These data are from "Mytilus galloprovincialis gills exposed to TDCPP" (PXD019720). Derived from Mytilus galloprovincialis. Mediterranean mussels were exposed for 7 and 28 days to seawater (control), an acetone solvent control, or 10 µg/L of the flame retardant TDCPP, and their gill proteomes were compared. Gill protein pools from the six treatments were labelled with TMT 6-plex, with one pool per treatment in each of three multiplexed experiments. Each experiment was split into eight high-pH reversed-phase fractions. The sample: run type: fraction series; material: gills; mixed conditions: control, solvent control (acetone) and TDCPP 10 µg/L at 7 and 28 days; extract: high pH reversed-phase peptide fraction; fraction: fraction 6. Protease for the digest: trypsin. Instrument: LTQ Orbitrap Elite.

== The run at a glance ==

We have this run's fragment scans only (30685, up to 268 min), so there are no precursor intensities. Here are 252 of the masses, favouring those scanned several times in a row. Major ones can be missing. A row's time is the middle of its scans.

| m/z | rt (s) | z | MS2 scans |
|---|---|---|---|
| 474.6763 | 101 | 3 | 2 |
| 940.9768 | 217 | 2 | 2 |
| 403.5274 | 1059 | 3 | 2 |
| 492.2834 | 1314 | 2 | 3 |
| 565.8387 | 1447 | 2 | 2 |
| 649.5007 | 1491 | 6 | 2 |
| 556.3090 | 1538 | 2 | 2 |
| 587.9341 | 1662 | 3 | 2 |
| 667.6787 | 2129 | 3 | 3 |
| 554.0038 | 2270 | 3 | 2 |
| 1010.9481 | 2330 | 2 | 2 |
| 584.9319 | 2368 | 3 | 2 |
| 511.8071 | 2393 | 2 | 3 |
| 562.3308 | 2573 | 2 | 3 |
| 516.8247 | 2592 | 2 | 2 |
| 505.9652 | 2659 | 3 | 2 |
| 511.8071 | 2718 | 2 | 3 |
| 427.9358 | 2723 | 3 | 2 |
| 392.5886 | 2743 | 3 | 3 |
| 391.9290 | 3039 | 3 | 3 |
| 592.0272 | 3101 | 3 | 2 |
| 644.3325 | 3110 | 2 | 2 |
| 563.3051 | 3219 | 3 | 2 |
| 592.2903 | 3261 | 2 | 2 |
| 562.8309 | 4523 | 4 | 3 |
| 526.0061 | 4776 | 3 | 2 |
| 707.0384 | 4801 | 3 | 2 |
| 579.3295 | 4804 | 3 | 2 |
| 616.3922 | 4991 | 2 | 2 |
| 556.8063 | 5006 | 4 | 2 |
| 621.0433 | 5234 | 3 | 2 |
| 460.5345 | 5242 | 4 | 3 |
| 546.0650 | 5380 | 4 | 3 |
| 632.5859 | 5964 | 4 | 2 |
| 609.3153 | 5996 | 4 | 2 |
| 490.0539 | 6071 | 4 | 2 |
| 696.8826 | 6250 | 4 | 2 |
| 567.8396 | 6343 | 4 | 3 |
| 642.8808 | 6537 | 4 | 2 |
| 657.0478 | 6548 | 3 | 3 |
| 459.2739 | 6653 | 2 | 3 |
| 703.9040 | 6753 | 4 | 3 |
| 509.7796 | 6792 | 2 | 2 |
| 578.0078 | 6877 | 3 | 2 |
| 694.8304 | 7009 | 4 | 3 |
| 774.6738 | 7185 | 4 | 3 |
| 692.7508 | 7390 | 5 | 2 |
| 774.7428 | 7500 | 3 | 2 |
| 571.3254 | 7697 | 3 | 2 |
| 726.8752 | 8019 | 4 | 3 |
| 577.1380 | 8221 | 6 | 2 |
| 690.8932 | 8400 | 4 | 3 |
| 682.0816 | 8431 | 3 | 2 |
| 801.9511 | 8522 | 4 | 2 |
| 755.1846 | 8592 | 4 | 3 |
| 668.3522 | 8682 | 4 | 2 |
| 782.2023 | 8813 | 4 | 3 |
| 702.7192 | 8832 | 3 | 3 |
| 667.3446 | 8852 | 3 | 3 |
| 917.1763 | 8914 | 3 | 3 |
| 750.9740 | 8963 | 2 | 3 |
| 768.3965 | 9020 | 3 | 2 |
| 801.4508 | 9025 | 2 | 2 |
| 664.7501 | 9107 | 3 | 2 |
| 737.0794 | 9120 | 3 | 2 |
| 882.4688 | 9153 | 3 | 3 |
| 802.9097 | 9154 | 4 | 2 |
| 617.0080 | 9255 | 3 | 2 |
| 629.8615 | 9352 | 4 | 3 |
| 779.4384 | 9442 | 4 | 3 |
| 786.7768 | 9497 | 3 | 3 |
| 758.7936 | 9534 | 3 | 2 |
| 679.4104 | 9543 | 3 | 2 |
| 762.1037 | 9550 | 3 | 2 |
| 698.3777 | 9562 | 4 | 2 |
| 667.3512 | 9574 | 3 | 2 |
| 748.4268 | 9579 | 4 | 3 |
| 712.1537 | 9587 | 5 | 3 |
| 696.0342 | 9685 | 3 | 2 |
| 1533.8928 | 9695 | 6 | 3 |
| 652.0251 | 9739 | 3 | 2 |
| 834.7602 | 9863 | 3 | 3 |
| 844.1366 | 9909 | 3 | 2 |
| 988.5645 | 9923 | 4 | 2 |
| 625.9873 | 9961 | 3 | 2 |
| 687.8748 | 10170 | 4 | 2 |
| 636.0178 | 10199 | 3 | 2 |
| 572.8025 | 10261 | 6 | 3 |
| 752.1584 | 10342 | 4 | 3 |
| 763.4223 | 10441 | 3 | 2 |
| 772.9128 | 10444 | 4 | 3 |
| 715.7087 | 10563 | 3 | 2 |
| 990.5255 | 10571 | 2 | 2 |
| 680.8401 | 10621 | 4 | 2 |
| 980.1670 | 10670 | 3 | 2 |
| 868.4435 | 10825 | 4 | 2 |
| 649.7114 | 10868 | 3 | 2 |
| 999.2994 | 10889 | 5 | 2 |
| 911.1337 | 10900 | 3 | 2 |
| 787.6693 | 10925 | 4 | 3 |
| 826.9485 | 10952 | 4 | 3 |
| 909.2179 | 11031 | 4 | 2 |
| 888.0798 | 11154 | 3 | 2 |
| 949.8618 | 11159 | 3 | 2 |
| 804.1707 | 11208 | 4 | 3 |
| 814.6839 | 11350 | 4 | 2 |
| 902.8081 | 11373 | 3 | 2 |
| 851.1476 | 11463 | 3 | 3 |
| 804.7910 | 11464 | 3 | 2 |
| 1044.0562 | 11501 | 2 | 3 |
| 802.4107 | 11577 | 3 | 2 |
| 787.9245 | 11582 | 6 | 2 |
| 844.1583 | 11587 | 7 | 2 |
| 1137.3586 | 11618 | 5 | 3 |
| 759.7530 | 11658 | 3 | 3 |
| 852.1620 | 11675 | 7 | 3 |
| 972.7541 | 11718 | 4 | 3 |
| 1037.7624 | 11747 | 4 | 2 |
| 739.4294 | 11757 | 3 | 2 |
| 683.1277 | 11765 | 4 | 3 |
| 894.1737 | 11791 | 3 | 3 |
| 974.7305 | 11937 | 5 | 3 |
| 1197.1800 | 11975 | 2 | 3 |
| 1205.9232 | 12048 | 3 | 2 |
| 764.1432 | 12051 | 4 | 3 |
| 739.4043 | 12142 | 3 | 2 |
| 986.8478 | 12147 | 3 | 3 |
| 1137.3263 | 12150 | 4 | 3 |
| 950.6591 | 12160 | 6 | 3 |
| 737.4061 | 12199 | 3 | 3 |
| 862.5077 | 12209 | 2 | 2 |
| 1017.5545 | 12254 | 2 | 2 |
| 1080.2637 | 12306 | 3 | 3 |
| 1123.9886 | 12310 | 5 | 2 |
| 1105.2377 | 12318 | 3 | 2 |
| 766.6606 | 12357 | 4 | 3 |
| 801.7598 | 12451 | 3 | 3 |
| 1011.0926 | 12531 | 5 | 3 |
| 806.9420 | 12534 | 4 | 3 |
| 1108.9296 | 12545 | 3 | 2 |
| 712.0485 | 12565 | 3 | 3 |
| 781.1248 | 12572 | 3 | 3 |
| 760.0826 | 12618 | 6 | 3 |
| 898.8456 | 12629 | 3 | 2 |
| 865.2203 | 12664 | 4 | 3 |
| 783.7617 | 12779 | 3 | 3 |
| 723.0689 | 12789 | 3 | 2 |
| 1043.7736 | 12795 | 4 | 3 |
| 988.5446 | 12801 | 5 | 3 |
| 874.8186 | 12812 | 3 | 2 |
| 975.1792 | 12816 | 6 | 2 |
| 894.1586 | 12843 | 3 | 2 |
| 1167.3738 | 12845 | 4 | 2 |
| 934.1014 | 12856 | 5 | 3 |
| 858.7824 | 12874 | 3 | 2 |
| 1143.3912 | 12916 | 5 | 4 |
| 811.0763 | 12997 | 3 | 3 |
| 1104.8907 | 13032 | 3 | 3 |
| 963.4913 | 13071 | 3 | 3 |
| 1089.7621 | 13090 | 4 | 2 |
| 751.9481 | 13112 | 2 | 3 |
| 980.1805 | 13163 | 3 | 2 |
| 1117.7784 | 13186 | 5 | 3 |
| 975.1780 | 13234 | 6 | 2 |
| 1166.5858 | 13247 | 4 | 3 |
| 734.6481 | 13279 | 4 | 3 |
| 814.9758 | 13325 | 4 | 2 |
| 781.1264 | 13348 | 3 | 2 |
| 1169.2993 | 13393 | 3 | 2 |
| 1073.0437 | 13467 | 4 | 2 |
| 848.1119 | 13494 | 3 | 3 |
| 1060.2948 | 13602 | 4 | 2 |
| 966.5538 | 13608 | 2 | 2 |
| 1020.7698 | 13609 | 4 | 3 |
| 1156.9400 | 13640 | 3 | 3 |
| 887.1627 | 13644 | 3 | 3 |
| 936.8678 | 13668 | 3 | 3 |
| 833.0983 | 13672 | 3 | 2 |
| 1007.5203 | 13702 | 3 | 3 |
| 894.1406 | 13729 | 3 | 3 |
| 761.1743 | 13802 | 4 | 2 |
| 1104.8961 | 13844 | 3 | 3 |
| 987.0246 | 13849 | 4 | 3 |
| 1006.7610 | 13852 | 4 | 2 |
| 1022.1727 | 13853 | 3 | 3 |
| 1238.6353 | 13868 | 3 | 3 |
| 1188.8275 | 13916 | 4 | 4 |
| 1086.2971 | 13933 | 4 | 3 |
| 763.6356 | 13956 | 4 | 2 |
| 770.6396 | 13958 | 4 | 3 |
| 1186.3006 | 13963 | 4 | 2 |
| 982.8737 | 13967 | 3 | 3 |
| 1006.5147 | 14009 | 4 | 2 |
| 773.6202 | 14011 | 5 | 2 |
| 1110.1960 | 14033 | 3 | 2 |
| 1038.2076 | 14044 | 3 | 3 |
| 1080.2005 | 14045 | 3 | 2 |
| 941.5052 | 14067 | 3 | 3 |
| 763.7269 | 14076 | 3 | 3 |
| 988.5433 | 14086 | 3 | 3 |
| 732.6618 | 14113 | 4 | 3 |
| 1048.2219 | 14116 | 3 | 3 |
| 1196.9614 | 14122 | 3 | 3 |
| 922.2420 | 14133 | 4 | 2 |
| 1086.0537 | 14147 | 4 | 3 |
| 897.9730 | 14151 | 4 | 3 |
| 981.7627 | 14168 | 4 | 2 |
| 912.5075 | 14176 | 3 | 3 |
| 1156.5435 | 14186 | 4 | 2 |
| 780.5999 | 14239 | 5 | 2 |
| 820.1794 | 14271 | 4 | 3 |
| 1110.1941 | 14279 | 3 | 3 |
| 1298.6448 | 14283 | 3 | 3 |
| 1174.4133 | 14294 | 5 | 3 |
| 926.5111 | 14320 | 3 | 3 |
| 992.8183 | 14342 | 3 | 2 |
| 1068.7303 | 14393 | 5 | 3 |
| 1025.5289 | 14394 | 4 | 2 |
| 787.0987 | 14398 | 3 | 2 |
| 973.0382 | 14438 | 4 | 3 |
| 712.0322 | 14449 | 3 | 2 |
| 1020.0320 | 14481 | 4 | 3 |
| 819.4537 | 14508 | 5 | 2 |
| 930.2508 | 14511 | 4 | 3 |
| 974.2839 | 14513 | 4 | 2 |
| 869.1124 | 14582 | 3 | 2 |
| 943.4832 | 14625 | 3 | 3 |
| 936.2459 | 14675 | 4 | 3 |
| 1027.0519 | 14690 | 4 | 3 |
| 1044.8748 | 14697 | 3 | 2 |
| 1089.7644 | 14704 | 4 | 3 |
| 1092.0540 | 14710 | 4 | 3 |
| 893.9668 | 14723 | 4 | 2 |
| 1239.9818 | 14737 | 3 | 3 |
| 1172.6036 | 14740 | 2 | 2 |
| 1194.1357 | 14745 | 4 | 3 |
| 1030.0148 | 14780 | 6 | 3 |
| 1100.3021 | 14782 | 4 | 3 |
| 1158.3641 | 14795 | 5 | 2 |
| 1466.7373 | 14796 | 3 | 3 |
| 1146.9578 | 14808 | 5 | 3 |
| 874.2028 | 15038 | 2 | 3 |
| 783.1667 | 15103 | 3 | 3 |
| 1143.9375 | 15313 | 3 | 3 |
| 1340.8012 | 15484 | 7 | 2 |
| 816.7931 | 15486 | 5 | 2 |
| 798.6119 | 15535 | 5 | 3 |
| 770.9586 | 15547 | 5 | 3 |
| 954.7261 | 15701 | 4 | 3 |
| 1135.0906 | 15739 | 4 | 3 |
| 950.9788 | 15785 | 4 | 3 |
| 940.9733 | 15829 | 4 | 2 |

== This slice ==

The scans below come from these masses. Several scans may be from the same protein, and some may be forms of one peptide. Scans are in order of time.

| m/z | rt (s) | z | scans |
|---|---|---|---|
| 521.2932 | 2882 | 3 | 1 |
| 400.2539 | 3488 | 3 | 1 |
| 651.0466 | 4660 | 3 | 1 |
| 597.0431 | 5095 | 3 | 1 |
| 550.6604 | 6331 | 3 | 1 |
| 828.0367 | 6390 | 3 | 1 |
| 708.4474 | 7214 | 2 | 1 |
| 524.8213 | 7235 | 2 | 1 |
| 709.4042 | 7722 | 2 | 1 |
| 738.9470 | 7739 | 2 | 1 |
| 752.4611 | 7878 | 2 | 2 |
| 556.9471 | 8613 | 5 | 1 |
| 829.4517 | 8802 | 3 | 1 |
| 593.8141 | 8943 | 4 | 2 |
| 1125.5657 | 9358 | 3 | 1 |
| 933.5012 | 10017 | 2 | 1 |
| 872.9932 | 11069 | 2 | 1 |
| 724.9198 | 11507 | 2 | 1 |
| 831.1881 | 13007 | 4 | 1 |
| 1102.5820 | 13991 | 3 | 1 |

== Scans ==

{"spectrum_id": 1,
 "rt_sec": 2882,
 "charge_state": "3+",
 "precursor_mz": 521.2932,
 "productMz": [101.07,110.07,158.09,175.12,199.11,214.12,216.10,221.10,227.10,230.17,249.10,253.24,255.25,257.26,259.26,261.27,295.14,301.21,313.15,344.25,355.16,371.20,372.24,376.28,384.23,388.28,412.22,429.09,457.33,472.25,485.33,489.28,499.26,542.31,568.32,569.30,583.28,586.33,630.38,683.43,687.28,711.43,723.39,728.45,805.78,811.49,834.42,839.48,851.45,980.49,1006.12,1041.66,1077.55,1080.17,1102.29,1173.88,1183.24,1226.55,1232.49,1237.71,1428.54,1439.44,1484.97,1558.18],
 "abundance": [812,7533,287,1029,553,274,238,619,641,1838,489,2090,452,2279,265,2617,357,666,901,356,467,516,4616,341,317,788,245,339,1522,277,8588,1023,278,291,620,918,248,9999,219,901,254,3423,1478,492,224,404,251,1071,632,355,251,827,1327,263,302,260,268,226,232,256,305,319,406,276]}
Peak identities:
mz,ion
175.12,y1+
489.28,y4+
586.33,y5+
723.39,y6+
851.45,y7+
980.49,y8+
1077.55,y9+
301.21,b1+
372.24,b2+
485.33,b3+
711.43,b5+
839.48,b6+
158.09,y1-NH3+
371.20,y3-NH3+
472.25,y4-NH3+
568.32,y5-H2O+
569.30,y5-NH3+
834.42,y7-NH3+
344.25,a2+
457.33,a3+
683.43,a5+
811.49,a6+
199.11,int PT
214.12,int NV
216.10,int TN
227.10,int PE
295.14,int PTN-H2O
313.15,int PTN
355.16,int PEQ
412.22,int PTNV
101.07,imm Q
110.07,imm H
230.17,cleaved tag
Candidate: [TMT6plex]-AAIPEQHPTNVR, 99%
Protein: Neuronal cell adhesion molecule (MGAL_10B030558, A0A8B6CI58)

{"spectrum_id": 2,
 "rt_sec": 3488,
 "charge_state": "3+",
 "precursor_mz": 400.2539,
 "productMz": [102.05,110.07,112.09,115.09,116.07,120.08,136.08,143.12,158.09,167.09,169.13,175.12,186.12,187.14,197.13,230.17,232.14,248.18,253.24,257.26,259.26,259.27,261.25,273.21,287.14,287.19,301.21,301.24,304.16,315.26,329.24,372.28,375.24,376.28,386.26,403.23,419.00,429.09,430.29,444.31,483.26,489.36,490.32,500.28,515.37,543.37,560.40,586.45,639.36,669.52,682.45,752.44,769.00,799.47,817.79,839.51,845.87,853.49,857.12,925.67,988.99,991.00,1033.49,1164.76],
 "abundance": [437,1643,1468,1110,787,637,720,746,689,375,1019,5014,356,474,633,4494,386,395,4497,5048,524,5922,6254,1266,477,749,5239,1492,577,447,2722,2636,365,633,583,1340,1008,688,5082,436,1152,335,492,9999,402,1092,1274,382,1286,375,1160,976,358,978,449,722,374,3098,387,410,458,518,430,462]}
Peak identities:
mz,ion
175.12,y1+
304.16,y2+
403.23,y3+
500.28,y4+
329.24,b1+
430.29,b2+
543.37,b3+
158.09,y1-NH3+
287.14,y2-NH3+
483.26,y4-NH3+
639.36,y5-NH3+
752.44,y6-NH3+
853.49,y7-NH3+
682.45,b4-NH3+
301.24,a1+
515.37,a3+
102.05,imm E
112.09,imm R-NH3
230.17,cleaved tag
Candidate: [TMT6plex]-VTLRPVER, 99%
Protein: Neuronal cell adhesion molecule (MGAL_10B030558, A0A8B6CI58)

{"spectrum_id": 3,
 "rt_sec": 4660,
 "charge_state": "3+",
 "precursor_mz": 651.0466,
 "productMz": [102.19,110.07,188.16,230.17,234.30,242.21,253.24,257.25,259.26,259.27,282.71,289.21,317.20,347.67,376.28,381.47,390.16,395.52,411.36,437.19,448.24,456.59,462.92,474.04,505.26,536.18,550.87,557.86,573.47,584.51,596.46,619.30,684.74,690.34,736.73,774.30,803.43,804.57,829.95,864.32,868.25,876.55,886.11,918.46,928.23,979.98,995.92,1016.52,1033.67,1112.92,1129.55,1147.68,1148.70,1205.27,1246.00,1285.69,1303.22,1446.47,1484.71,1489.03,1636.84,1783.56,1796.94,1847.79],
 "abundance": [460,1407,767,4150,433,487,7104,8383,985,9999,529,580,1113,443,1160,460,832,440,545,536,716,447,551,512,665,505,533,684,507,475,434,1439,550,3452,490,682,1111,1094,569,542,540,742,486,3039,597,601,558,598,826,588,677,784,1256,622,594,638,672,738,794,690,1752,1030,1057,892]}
Peak identities:
mz,ion
376.28,y1+
804.57,y3+
1033.67,y5+
1148.70,y6+
317.20,b1+
448.24,b2+
505.26,b3+
619.30,b4+
690.34,b5+
803.43,b6+
918.46,b7+
1129.55,b9-H2O+
289.21,a1+
230.17,cleaved tag
Candidate: [TMT6plex]-SMGNAIDTQAK[TMT6plex]K[TMT6plex], 99%
Protein: Malate dehydrogenase (MGAL_10B049307, Q3S892)

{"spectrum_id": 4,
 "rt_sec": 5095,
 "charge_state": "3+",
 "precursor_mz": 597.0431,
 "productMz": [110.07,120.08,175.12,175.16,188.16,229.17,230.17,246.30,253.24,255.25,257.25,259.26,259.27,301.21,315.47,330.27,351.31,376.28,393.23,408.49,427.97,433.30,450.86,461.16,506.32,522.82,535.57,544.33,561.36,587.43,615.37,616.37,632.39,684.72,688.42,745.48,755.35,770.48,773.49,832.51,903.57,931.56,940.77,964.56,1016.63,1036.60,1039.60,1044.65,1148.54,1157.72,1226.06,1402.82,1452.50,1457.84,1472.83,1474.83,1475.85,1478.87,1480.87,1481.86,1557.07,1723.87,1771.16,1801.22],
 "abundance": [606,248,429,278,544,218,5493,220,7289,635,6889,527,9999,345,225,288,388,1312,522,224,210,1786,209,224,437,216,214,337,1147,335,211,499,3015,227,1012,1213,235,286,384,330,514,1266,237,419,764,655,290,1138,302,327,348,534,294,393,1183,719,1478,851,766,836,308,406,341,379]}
Peak identities:
mz,ion
376.28,y1+
433.30,y2+
561.36,y3+
632.39,y4+
745.48,y5+
1016.63,y8+
587.43,b1+
773.49,b3+
931.56,b5+
1044.65,b6+
522.82,b6++
1157.72,b7+
544.33,y3-NH3+
615.37,y4-NH3+
903.57,a5+
230.17,cleaved tag
Candidate: [TMT6plex]-K[TMT6plex]ADGTLLAQGK[TMT6plex], 99%
Protein: Acyl-coenzyme A thioesterase 13 (MGAL_10B034300, A0A8B6CUH0)

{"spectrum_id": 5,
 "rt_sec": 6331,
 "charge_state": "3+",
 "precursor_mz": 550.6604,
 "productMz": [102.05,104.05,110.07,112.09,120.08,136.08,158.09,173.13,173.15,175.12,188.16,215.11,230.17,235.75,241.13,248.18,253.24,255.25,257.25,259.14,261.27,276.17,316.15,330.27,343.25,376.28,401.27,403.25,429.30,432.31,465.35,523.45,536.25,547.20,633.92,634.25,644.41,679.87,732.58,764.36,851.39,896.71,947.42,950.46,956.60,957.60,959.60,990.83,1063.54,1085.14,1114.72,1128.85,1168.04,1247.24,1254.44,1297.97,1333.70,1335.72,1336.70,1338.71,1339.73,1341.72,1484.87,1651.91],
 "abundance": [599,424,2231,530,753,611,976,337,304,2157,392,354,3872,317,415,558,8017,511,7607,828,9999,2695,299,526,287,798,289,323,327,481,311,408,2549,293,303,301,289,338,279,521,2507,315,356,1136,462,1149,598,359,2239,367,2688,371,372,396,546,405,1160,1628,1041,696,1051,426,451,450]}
Peak identities:
mz,ion
175.12,y1+
276.17,y2+
536.25,y4+
764.36,y6+
851.39,y7+
950.46,y8+
1063.54,y9+
1114.72,b6+
158.09,y1-NH3+
259.14,y2-NH3+
634.25,y5-NH3+
316.15,int SLD
102.05,imm E
104.05,imm M
112.09,imm R-NH3
230.17,cleaved tag
Candidate: [TMT6plex]-K[TMT6plex]LVSLDMETR, 99%
Protein: Dynein heavy chain, axonemal (MGAL_10B040134, A0A8B6GK18)

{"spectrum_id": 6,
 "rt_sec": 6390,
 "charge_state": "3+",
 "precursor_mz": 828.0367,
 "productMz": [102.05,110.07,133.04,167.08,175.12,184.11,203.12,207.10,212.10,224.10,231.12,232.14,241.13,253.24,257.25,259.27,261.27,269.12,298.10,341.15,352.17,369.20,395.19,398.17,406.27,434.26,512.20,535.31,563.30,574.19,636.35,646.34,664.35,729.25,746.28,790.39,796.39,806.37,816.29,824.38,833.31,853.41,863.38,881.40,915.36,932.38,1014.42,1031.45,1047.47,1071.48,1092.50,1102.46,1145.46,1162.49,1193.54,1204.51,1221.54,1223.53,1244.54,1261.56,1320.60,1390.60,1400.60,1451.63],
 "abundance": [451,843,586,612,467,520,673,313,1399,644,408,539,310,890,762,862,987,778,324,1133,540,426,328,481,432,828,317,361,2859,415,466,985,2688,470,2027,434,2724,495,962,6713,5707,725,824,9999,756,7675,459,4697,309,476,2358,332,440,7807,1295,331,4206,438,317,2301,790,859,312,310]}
Peak identities:
mz,ion
175.12,y1+
232.14,y2+
369.20,y3+
746.28,y6+
833.31,y7+
932.38,y8+
1031.45,y9+
1162.49,y10+
1261.56,y11+
1390.60,y12+
434.26,b2+
563.30,b3+
664.35,b4+
824.38,b5+
881.40,b6+
1092.50,b8+
1221.54,b9+
1320.60,b10+
1451.63,b11+
352.17,y3-NH3+
512.20,y4-NH3+
729.25,y6-NH3+
816.29,y7-NH3+
915.36,y8-NH3+
1014.42,y9-NH3+
1145.46,y10-NH3+
1244.54,y11-NH3+
646.34,b4-H2O+
806.37,b5-H2O+
863.38,b6-H2O+
1204.51,b9-NH3+
406.27,a2+
535.31,a3+
636.35,a4+
796.39,a5+
853.41,a6+
1193.54,a9+
184.11,int PN-CO
203.12,int VM-CO
212.10,int PN
231.12,int VM
269.12,int GPN
298.10,int C[Carbamidomethyl]H
341.15,int PNE
398.17,int GPNE
102.05,imm E
110.07,imm H
133.04,imm C(cam)
Candidate: [TMT6plex]-GFETC[Carbamidomethyl]GPNEVMVVSGC[Carbamidomethyl]C[Carbamidomethyl]HGR, 99%
Protein: Flotillin (MGAL_10B077256, A0A8B6H503)

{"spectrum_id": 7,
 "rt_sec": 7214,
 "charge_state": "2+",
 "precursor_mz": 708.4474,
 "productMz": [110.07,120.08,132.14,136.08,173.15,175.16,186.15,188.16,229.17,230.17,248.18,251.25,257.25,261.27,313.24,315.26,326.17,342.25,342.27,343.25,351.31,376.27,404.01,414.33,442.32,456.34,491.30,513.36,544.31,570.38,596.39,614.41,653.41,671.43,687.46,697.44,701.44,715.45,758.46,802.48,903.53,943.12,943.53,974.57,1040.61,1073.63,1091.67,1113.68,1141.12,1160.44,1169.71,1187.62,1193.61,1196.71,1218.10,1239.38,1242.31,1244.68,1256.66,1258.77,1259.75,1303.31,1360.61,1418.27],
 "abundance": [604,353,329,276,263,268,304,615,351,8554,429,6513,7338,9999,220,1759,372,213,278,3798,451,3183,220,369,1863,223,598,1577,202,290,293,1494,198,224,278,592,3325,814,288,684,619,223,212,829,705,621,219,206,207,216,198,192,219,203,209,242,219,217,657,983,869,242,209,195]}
Peak identities:
mz,ion
376.27,y1+
491.30,y2+
701.44,y4+
802.48,y5+
903.53,y6+
974.57,y7+
1073.63,y8+
343.25,b1+
442.32,b2+
513.36,b3+
614.41,b4+
715.45,b5+
1040.61,b8+
596.39,b4-H2O+
697.44,b5-H2O+
315.26,a1+
414.33,a2+
687.46,a5+
326.17,int PLD
230.17,cleaved tag
Candidate: [TMT6plex]-LVATTPLDK[TMT6plex], 99%
Protein: non-specific serine/threonine protein kinase (MGAL_10B021669, A0A8B6DGB1)

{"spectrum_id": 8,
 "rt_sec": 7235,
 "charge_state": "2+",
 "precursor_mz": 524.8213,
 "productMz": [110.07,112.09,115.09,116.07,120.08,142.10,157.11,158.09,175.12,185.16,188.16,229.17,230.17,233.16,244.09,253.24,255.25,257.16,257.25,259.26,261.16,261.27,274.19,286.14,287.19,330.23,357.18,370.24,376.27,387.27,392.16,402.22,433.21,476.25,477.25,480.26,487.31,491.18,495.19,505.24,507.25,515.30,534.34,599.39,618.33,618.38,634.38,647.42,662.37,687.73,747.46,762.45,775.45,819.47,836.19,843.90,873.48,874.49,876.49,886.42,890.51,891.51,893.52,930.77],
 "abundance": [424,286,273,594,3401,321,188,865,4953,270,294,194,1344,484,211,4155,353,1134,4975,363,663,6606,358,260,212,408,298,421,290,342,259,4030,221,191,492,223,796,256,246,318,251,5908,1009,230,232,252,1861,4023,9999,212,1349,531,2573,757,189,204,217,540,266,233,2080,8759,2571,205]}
Peak identities:
mz,ion
175.12,y1+
274.19,y2+
387.27,y3+
534.34,y4+
647.42,y5+
762.45,y6+
287.19,b1+
402.22,b2+
515.30,b3+
662.37,b4+
775.45,b5+
157.11,y1-H2O+
158.09,y1-NH3+
257.16,y2-NH3+
370.24,y3-NH3+
487.31,a3+
634.38,a4+
747.46,a5+
233.16,int IF-CO
261.16,int IF
112.09,imm R-NH3
120.08,imm F
230.17,cleaved tag
Candidate: [TMT6plex]-GDIFLVR, 40%; or [TMT6plex]-GDILFVR, 5%; or other, 55%

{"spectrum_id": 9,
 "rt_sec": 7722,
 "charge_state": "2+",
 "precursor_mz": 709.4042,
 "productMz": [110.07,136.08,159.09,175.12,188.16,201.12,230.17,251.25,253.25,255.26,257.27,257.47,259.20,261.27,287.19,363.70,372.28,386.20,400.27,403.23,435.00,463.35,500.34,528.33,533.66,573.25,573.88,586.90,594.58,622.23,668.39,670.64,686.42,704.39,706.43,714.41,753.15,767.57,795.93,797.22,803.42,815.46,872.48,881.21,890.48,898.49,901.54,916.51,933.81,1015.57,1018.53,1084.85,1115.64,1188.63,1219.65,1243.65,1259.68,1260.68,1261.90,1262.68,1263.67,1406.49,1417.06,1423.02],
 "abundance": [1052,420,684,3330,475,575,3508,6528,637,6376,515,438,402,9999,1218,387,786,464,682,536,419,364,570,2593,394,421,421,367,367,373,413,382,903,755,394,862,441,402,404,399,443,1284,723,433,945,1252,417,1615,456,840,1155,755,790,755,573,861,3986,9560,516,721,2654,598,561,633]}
Peak identities:
mz,ion
175.12,y1+
403.23,y3+
704.39,y6+
890.48,y7+
1018.53,y8+
287.19,b1+
400.27,b2+
528.33,b3+
714.41,b4+
815.46,b5+
916.51,b6+
1015.57,b7+
386.20,y3-NH3+
898.49,b6-H2O+
259.20,a1+
372.28,a2+
500.34,a3+
686.42,a4+
159.09,imm W
230.17,cleaved tag
Candidate: [TMT6plex]-GLQWTTVVER, 99%
Protein: RAC serine/threonine-protein kinase (MGAL_10B008663, A0A8B6CMV6)

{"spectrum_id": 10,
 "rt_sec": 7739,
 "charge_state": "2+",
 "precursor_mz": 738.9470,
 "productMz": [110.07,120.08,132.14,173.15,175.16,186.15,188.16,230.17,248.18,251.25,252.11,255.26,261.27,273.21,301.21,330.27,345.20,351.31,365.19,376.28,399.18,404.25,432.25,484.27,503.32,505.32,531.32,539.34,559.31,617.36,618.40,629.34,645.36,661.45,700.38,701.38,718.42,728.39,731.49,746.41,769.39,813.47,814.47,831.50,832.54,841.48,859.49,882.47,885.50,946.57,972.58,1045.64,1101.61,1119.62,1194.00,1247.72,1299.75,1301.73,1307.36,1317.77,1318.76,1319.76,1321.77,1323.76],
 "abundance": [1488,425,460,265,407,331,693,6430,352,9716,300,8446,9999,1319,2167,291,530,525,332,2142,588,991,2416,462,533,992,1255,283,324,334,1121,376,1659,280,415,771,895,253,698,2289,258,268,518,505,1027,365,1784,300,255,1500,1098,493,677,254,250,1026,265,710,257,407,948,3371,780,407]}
Peak identities:
mz,ion
376.28,y1+
505.32,y2+
618.40,y3+
731.49,y4+
832.54,y5+
946.57,y6+
1045.64,y7+
301.21,b1+
432.25,b2+
531.32,b3+
645.36,b4+
746.41,b5+
859.49,b6+
972.58,b7+
1101.61,b8+
728.39,b5-H2O+
841.48,b6-H2O+
273.21,a1+
404.25,a2+
503.32,a3+
617.36,a4+
831.50,a6+
230.17,cleaved tag
Candidate: [TMT6plex]-AMVNTLIEK[TMT6plex], 99%
Protein: Dynein heavy chain, axonemal (MGAL_10B063052, A0A8B6HBF9)

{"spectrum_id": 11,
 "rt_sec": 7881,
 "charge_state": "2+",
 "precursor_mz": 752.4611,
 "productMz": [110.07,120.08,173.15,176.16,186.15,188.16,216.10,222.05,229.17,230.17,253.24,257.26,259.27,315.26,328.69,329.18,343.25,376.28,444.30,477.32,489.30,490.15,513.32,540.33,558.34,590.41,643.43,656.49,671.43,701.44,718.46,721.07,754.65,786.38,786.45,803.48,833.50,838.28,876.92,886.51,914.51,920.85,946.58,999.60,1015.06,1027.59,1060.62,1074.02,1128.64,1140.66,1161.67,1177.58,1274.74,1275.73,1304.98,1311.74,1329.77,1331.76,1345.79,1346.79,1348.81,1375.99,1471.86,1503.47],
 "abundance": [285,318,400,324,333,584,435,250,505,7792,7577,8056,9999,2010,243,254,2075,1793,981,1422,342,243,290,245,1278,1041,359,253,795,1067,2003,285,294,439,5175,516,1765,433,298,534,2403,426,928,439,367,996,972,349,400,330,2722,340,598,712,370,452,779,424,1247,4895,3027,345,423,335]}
Peak identities:
mz,ion
376.28,y1+
477.32,y2+
590.41,y3+
718.46,y4+
833.50,y5+
946.58,y6+
1060.62,y7+
1161.67,y8+
343.25,b1+
444.30,b2+
558.34,b3+
671.43,b4+
786.45,b5+
914.51,b6+
1027.59,b7+
1128.64,b8+
701.44,y4-NH3+
540.33,b3-H2O+
315.26,a1+
643.43,a4+
886.51,a6+
999.60,a7+
329.18,int TNL
230.17,cleaved tag
Candidate: [TMT6plex]-ITNLDQLTK[TMT6plex], 99%
Protein: Protein phosphatase 1 regulatory subunit 7 (MGAL_10B039759, A0A8B6H4S7)

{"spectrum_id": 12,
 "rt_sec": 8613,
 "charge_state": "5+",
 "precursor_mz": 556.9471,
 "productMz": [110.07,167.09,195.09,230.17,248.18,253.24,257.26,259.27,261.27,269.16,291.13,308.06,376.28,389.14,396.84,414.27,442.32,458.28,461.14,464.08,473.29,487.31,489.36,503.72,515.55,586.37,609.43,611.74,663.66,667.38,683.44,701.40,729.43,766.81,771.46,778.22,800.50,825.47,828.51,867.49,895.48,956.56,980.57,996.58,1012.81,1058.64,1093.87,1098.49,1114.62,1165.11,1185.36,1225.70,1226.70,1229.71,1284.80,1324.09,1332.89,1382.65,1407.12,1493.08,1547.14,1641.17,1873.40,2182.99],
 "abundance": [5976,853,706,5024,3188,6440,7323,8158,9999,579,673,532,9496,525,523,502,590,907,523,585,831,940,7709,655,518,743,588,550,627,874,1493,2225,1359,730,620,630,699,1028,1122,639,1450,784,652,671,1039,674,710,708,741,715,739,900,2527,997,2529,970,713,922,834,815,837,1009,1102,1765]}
Peak identities:
mz,ion
376.28,y1+
489.36,y2+
683.44,y4+
458.28,b2+
586.37,b6++
1284.80,b7+
667.38,int K[TMT6plex]DGH
701.40,int LDK[TMT6plex]D
110.07,imm H
230.17,cleaved tag
Candidate: [TMT6plex]-DLK[TMT6plex]LENLLLDK[TMT6plex]DGHIK[TMT6plex], 90%
Protein: RAC serine/threonine-protein kinase (MGAL_10B008663, A0A8B6CMV6)

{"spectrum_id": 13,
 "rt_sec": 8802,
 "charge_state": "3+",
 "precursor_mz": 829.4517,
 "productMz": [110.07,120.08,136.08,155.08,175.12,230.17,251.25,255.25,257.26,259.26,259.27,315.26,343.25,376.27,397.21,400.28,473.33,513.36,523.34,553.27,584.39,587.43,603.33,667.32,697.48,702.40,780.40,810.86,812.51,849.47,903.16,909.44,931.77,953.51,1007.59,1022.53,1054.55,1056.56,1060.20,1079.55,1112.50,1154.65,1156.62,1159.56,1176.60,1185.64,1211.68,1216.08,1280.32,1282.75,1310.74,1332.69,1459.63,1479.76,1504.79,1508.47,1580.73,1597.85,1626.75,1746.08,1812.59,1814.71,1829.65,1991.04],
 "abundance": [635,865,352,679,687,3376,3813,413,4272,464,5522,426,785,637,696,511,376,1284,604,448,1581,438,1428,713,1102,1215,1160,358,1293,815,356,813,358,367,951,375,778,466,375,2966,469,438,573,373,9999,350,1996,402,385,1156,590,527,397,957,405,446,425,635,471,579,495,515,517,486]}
Peak identities:
mz,ion
175.12,y1+
553.27,y4+
667.32,y5+
780.40,y6+
909.44,y7+
1022.53,y8+
1079.55,y9+
1176.60,y10+
1332.69,y12+
1479.76,y13+
587.43,b1+
1007.59,b4+
1154.65,b5+
1211.68,b6+
1310.74,b7+
1156.62,b16++
1159.56,y10-NH3+
697.48,b2-H2O+
1282.75,a7+
397.21,int PGLE
120.08,imm F
136.08,imm Y
230.17,cleaved tag
Candidate: [TMT6plex]-K[TMT6plex]QYEFGVPGLELNTNYR, 99%
Protein: Neuronal cell adhesion molecule (MGAL_10B030558, A0A8B6CI58)

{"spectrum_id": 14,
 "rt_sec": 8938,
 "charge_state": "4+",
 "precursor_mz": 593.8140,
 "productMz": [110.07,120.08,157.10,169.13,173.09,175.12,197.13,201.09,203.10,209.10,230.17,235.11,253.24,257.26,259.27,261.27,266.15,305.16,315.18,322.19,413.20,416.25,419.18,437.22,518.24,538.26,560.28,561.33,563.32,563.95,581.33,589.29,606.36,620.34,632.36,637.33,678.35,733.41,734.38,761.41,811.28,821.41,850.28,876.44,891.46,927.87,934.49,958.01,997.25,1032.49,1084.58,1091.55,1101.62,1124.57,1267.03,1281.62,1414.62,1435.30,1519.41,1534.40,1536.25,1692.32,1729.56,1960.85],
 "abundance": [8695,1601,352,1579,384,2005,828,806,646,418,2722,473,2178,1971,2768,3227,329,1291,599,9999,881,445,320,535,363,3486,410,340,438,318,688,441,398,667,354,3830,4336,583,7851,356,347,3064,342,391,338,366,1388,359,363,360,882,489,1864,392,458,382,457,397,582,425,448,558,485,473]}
Peak identities:
mz,ion
175.12,y1+
322.19,y2+
437.22,y3+
538.26,y4+
637.33,y5+
734.38,y6+
821.41,y7+
934.49,y8+
416.25,b1+
563.32,b2+
678.35,b3+
891.46,b5+
1101.62,b7+
305.16,y2-NH3+
1084.58,b7-NH3+
169.13,int PV-CO
173.09,int AE-CO
197.13,int PV
201.09,int AE
209.10,int HA
413.20,int PVTD
560.28,int PVTDF
110.07,imm H
120.08,imm F
230.17,cleaved tag
Candidate: [TMT6plex]-WFN[Deamidated]GRPIHAELSPVTDFR, 99%
Protein: Splicing factor U2AF 35 kDa subunit (MGAL_10B018936, A0A8B6ECS1)

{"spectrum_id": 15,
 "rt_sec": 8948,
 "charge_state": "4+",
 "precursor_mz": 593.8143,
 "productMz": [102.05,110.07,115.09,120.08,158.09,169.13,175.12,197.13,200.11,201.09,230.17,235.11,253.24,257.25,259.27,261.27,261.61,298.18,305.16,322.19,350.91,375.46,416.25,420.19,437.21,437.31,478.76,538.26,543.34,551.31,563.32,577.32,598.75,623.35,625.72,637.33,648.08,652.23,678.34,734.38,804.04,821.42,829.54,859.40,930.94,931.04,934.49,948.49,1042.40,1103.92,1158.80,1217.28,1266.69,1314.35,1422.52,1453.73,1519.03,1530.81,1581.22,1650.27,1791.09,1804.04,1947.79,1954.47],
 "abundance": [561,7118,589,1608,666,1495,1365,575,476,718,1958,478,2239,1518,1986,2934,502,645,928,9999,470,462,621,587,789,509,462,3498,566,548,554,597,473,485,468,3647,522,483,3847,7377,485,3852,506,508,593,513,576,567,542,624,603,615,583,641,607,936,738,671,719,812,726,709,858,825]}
Same precursor as scan 14 and at about the same time. Shared peaks include scan 14's y1+, y2+, y3+, y4+, y5+, y6+, y7+ and y8+.
Peak identities:
mz,ion
175.12,y1+
322.19,y2+
437.21,y3+
538.26,y4+
637.33,y5+
734.38,y6+
821.42,y7+
934.49,y8+
416.25,b1+
563.32,b2+
678.34,b3+
551.31,b7++
158.09,y1-NH3+
305.16,y2-NH3+
420.19,y3-NH3+
169.13,int PV-CO
197.13,int PV
201.09,int AE
298.18,int LSP
102.05,imm E
110.07,imm H
120.08,imm F
230.17,cleaved tag
Candidate: [TMT6plex]-WFN[Deamidated]GRPIHAELSPVTDFR, 90%
Protein: Splicing factor U2AF 35 kDa subunit (MGAL_10B018936, A0A8B6ECS1)

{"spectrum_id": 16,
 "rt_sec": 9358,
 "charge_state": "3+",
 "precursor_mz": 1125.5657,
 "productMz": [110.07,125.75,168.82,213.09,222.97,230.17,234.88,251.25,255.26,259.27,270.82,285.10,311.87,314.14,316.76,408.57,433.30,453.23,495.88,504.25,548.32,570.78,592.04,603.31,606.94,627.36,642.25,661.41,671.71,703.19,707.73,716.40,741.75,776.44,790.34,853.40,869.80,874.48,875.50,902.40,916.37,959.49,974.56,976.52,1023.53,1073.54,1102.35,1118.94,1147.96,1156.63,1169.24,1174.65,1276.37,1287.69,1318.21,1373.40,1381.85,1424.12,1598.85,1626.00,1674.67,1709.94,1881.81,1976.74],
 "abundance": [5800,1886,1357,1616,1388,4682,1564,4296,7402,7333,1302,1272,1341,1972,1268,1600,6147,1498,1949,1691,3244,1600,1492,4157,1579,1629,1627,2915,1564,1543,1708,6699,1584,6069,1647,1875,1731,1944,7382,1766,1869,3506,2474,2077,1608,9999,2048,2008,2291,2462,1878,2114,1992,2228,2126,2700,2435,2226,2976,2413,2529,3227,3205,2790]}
Peak identities:
mz,ion
433.30,y2+
548.32,y3+
661.41,y4+
776.44,y5+
875.50,y6+
974.56,y7+
1287.69,y10+
1598.85,y13+
504.25,b2+
603.31,b3+
716.40,b4+
959.49,b6+
1073.54,b7+
1156.63,y9-NH3+
314.14,int NQA
110.07,imm H
230.17,cleaved tag
Candidate: [TMT6plex]-NC[Carbamidomethyl]VIWGNHSSTQYPDVNQAVVDLN[Deamidated]GK[TMT6plex], 99%
Protein: Malate dehydrogenase (MGAL_10B049307, Q3S892)

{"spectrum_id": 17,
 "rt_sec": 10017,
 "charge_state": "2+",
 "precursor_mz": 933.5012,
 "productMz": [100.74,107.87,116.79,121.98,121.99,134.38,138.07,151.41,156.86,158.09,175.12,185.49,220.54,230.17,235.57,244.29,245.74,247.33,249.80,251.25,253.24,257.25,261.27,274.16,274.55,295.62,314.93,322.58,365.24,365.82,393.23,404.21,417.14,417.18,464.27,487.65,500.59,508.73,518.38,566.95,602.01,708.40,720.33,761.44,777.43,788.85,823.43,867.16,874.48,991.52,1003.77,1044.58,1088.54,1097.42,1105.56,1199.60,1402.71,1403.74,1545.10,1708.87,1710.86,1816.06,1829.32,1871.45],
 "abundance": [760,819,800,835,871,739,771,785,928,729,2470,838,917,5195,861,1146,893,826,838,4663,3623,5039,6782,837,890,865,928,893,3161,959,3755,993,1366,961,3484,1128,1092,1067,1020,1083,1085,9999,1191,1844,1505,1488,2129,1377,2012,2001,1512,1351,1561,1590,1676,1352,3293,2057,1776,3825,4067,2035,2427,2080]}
Peak identities:
mz,ion
175.12,y1+
708.40,y6+
823.43,y7+
991.52,y9+
1105.56,y10+
393.23,b1+
464.27,b2+
761.44,b5+
158.09,y1-NH3+
1088.54,y10-NH3+
365.24,a1+
230.17,cleaved tag
Candidate: [TMT6plex]-YAPSINPAN[Deamidated]FTALTR, 99%
Protein: Malate dehydrogenase (MGAL_10B049307, Q3S892)

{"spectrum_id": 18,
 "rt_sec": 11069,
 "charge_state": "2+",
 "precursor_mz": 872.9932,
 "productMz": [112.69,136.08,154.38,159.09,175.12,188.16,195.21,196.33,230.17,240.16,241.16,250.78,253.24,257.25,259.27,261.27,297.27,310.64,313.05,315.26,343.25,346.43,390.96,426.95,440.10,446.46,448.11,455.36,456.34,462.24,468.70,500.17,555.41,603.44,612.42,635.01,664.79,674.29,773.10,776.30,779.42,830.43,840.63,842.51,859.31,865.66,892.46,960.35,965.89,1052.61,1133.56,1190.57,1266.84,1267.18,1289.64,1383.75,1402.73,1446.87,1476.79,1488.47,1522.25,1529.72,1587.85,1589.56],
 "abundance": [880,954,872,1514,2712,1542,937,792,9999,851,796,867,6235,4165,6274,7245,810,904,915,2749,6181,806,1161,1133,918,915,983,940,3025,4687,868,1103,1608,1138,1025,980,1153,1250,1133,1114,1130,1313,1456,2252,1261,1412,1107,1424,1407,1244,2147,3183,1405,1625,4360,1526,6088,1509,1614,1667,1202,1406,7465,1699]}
Peak identities:
mz,ion
175.12,y1+
462.24,y3+
1133.56,y9+
1190.57,y10+
1289.64,y11+
1402.73,y12+
343.25,b1+
456.34,b2+
555.41,b3+
612.42,b4+
842.51,b6+
674.29,y5-NH3+
315.26,a1+
159.09,imm W
230.17,cleaved tag
Candidate: [TMT6plex]-ILVGETVLNDWTR, 99%
Protein: Dynein heavy chain, axonemal (MGAL_10B040134, A0A8B6GK18)

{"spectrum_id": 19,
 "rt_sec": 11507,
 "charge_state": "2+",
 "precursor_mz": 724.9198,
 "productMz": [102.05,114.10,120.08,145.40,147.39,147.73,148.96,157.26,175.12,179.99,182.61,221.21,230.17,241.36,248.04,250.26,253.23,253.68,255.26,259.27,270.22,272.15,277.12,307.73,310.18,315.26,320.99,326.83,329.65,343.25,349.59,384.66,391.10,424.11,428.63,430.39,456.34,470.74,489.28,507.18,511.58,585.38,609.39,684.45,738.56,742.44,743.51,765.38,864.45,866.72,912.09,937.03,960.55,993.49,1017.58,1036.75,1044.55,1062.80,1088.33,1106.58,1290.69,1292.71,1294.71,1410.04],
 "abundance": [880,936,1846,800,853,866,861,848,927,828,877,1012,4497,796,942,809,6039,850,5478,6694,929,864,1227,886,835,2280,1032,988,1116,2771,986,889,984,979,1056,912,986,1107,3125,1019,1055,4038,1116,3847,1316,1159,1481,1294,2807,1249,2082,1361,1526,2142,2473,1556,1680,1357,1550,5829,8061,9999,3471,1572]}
Peak identities:
mz,ion
175.12,y1+
489.28,y5+
765.38,y7+
864.45,y8+
993.49,y9+
1106.58,y10+
343.25,b1+
456.34,b2+
585.38,b3+
684.45,b4+
960.55,b6+
1017.58,b7+
315.26,a1+
102.05,imm E
120.08,imm F
230.17,cleaved tag
Candidate: [TMT6plex]-LLEVFEGISGR, 99%
Protein: Dynein heavy chain, axonemal (MGAL_10B040134, A0A8B6GK18)

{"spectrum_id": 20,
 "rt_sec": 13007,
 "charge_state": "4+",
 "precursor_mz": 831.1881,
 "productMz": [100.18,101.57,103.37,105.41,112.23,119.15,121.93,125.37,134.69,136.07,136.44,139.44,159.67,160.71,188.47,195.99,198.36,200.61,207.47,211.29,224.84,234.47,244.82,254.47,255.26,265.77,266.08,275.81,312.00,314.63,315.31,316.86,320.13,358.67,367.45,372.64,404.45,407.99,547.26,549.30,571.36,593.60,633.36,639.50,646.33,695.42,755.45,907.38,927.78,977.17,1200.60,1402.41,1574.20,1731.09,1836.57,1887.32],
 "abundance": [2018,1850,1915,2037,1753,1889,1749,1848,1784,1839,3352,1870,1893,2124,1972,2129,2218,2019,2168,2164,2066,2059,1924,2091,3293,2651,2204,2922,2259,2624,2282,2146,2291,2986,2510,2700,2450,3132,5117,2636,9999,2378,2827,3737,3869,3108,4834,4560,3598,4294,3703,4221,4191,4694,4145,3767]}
Peak identities:
mz,ion
547.26,y5+
646.33,y6+
571.36,b3+
755.45,b5+
695.42,y7-CH4SO+
Candidate: [TMT6plex]-EVIPSVNEMEAFK[TMT6plex]DVDVAMLVGAM[Oxidation]PR, 60%; or other, 40%
Protein: Malate dehydrogenase (MGAL_10B049307, Q3S892), if the peptide is right

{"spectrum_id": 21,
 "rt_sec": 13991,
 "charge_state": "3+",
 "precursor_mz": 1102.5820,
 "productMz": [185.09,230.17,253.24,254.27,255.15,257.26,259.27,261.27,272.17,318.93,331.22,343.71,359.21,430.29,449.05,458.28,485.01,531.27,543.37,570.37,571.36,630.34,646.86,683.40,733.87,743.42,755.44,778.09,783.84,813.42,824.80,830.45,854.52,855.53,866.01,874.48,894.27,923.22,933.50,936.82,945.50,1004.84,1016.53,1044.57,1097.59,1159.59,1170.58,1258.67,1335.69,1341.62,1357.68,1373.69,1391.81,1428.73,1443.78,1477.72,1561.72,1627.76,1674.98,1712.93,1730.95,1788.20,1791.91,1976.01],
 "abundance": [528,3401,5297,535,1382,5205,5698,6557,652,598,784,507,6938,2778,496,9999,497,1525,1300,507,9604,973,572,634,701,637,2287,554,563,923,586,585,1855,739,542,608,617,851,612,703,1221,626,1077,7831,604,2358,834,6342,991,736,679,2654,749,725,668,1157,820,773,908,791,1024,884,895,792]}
Peak identities:
mz,ion
272.17,y2+
531.27,y5+
630.34,y6+
743.42,y7+
874.48,y8+
945.50,y9+
1044.57,y10+
1159.59,y11+
1258.67,y12+
1373.69,y13+
1730.95,y14+
359.21,b1+
458.28,b2+
571.36,b3+
755.44,b5+
854.52,b6+
1097.59,b8+
1357.68,b10+
1428.73,b11+
255.15,y2-NH3+
1712.93,y14-H2O+
1443.78,b23-NH3++
331.22,a1+
430.29,a2+
543.37,a3+
185.09,int PS
230.17,cleaved tag
Candidate: [TMT6plex]-EVIPSVNEMEAFK[TMT6plex]DVDVAMLVGAMPR, 99%
Protein: Malate dehydrogenase (MGAL_10B049307, Q3S892)

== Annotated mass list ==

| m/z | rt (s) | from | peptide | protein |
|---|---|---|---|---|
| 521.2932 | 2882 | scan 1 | [TMT6plex]-AAIPEQHPTNVR | Neuronal cell adhesion molecule (A0A8B6CI58) |
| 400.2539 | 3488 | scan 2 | [TMT6plex]-VTLRPVER | Neuronal cell adhesion molecule (A0A8B6CI58) |
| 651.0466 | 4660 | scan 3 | [TMT6plex]-SMGNAIDTQAK[TMT6plex]K[TMT6plex] | Malate dehydrogenase (Q3S892) |
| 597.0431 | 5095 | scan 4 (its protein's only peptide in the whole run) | [TMT6plex]-K[TMT6plex]ADGTLLAQGK[TMT6plex] | Acyl-coenzyme A thioesterase 13 (A0A8B6CUH0) (rests on one peptide) |
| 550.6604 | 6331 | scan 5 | [TMT6plex]-K[TMT6plex]LVSLDMETR | Dynein heavy chain, axonemal (A0A8B6GK18) |
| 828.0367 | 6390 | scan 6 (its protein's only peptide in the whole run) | [TMT6plex]-GFETC[Carbamidomethyl]GPNEVMVVSGC[Carbamidomethyl]C[Carbamidomethyl]HGR | Flotillin (A0A8B6H503) (rests on one peptide) |
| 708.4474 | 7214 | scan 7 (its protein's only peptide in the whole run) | [TMT6plex]-LVATTPLDK[TMT6plex] | non-specific serine/threonine protein kinase (A0A8B6DGB1) (rests on one peptide) |
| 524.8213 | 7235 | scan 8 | [TMT6plex]-GDIFLVR (only a guess) | - |
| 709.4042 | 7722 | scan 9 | [TMT6plex]-GLQWTTVVER | RAC serine/threonine-protein kinase (A0A8B6CMV6) |
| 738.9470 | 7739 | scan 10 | [TMT6plex]-AMVNTLIEK[TMT6plex] | Dynein heavy chain, axonemal (A0A8B6HBF9) |
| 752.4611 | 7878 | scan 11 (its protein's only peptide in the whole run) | [TMT6plex]-ITNLDQLTK[TMT6plex] | Protein phosphatase 1 regulatory subunit 7 (A0A8B6H4S7) (rests on one peptide) |
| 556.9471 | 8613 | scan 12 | [TMT6plex]-DLK[TMT6plex]LENLLLDK[TMT6plex]DGHIK[TMT6plex] | RAC serine/threonine-protein kinase (A0A8B6CMV6) |
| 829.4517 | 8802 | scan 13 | [TMT6plex]-K[TMT6plex]QYEFGVPGLELNTNYR | Neuronal cell adhesion molecule (A0A8B6CI58) |
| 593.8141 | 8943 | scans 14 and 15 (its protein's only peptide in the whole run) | [TMT6plex]-WFN[Deamidated]GRPIHAELSPVTDFR | Splicing factor U2AF 35 kDa subunit (A0A8B6ECS1) (rests on one peptide) |
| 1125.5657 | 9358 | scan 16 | [TMT6plex]-NC[Carbamidomethyl]VIWGNHSSTQYPDVNQAVVDLN[Deamidated]GK[TMT6plex] | Malate dehydrogenase (Q3S892) |
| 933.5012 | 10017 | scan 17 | [TMT6plex]-YAPSINPAN[Deamidated]FTALTR | Malate dehydrogenase (Q3S892) |
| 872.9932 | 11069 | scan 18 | [TMT6plex]-ILVGETVLNDWTR | Dynein heavy chain, axonemal (A0A8B6GK18) |
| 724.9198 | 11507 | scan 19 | [TMT6plex]-LLEVFEGISGR | Dynein heavy chain, axonemal (A0A8B6GK18) |
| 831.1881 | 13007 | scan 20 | [TMT6plex]-EVIPSVNEMEAFK[TMT6plex]DVDVAMLVGAM[Oxidation]PR (uncertain) | Malate dehydrogenase (Q3S892), if the peptide is right |
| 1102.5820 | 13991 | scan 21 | [TMT6plex]-EVIPSVNEMEAFK[TMT6plex]DVDVAMLVGAMPR | Malate dehydrogenase (Q3S892) |

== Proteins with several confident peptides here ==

- Scans 1, 2 and 13: 3 peptides of Neuronal cell adhesion molecule (MGAL_10B030558, A0A8B6CI58). These scans cover residues 526-533, 716-727 and 1003-1019 of its 1271 residues.
- Scans 3, 16, 17 and 21: 4 peptides of Malate dehydrogenase (MGAL_10B049307, Q3S892). These scans cover residues 67-92, 111-122, 143-157 and 180-205 of its 333 residues. Scan 20 may belong here too.
- Scans 5, 18 and 19: 3 peptides of Dynein heavy chain, axonemal (MGAL_10B040134, A0A8B6GK18). These scans cover residues 26-36, 3552-3564 and 3610-3619 of its 5247 residues.
- Scans 9 and 12: 2 peptides of RAC serine/threonine-protein kinase (MGAL_10B008663, A0A8B6CMV6). These scans cover residues 79-88 and 260-275 of its 309 residues.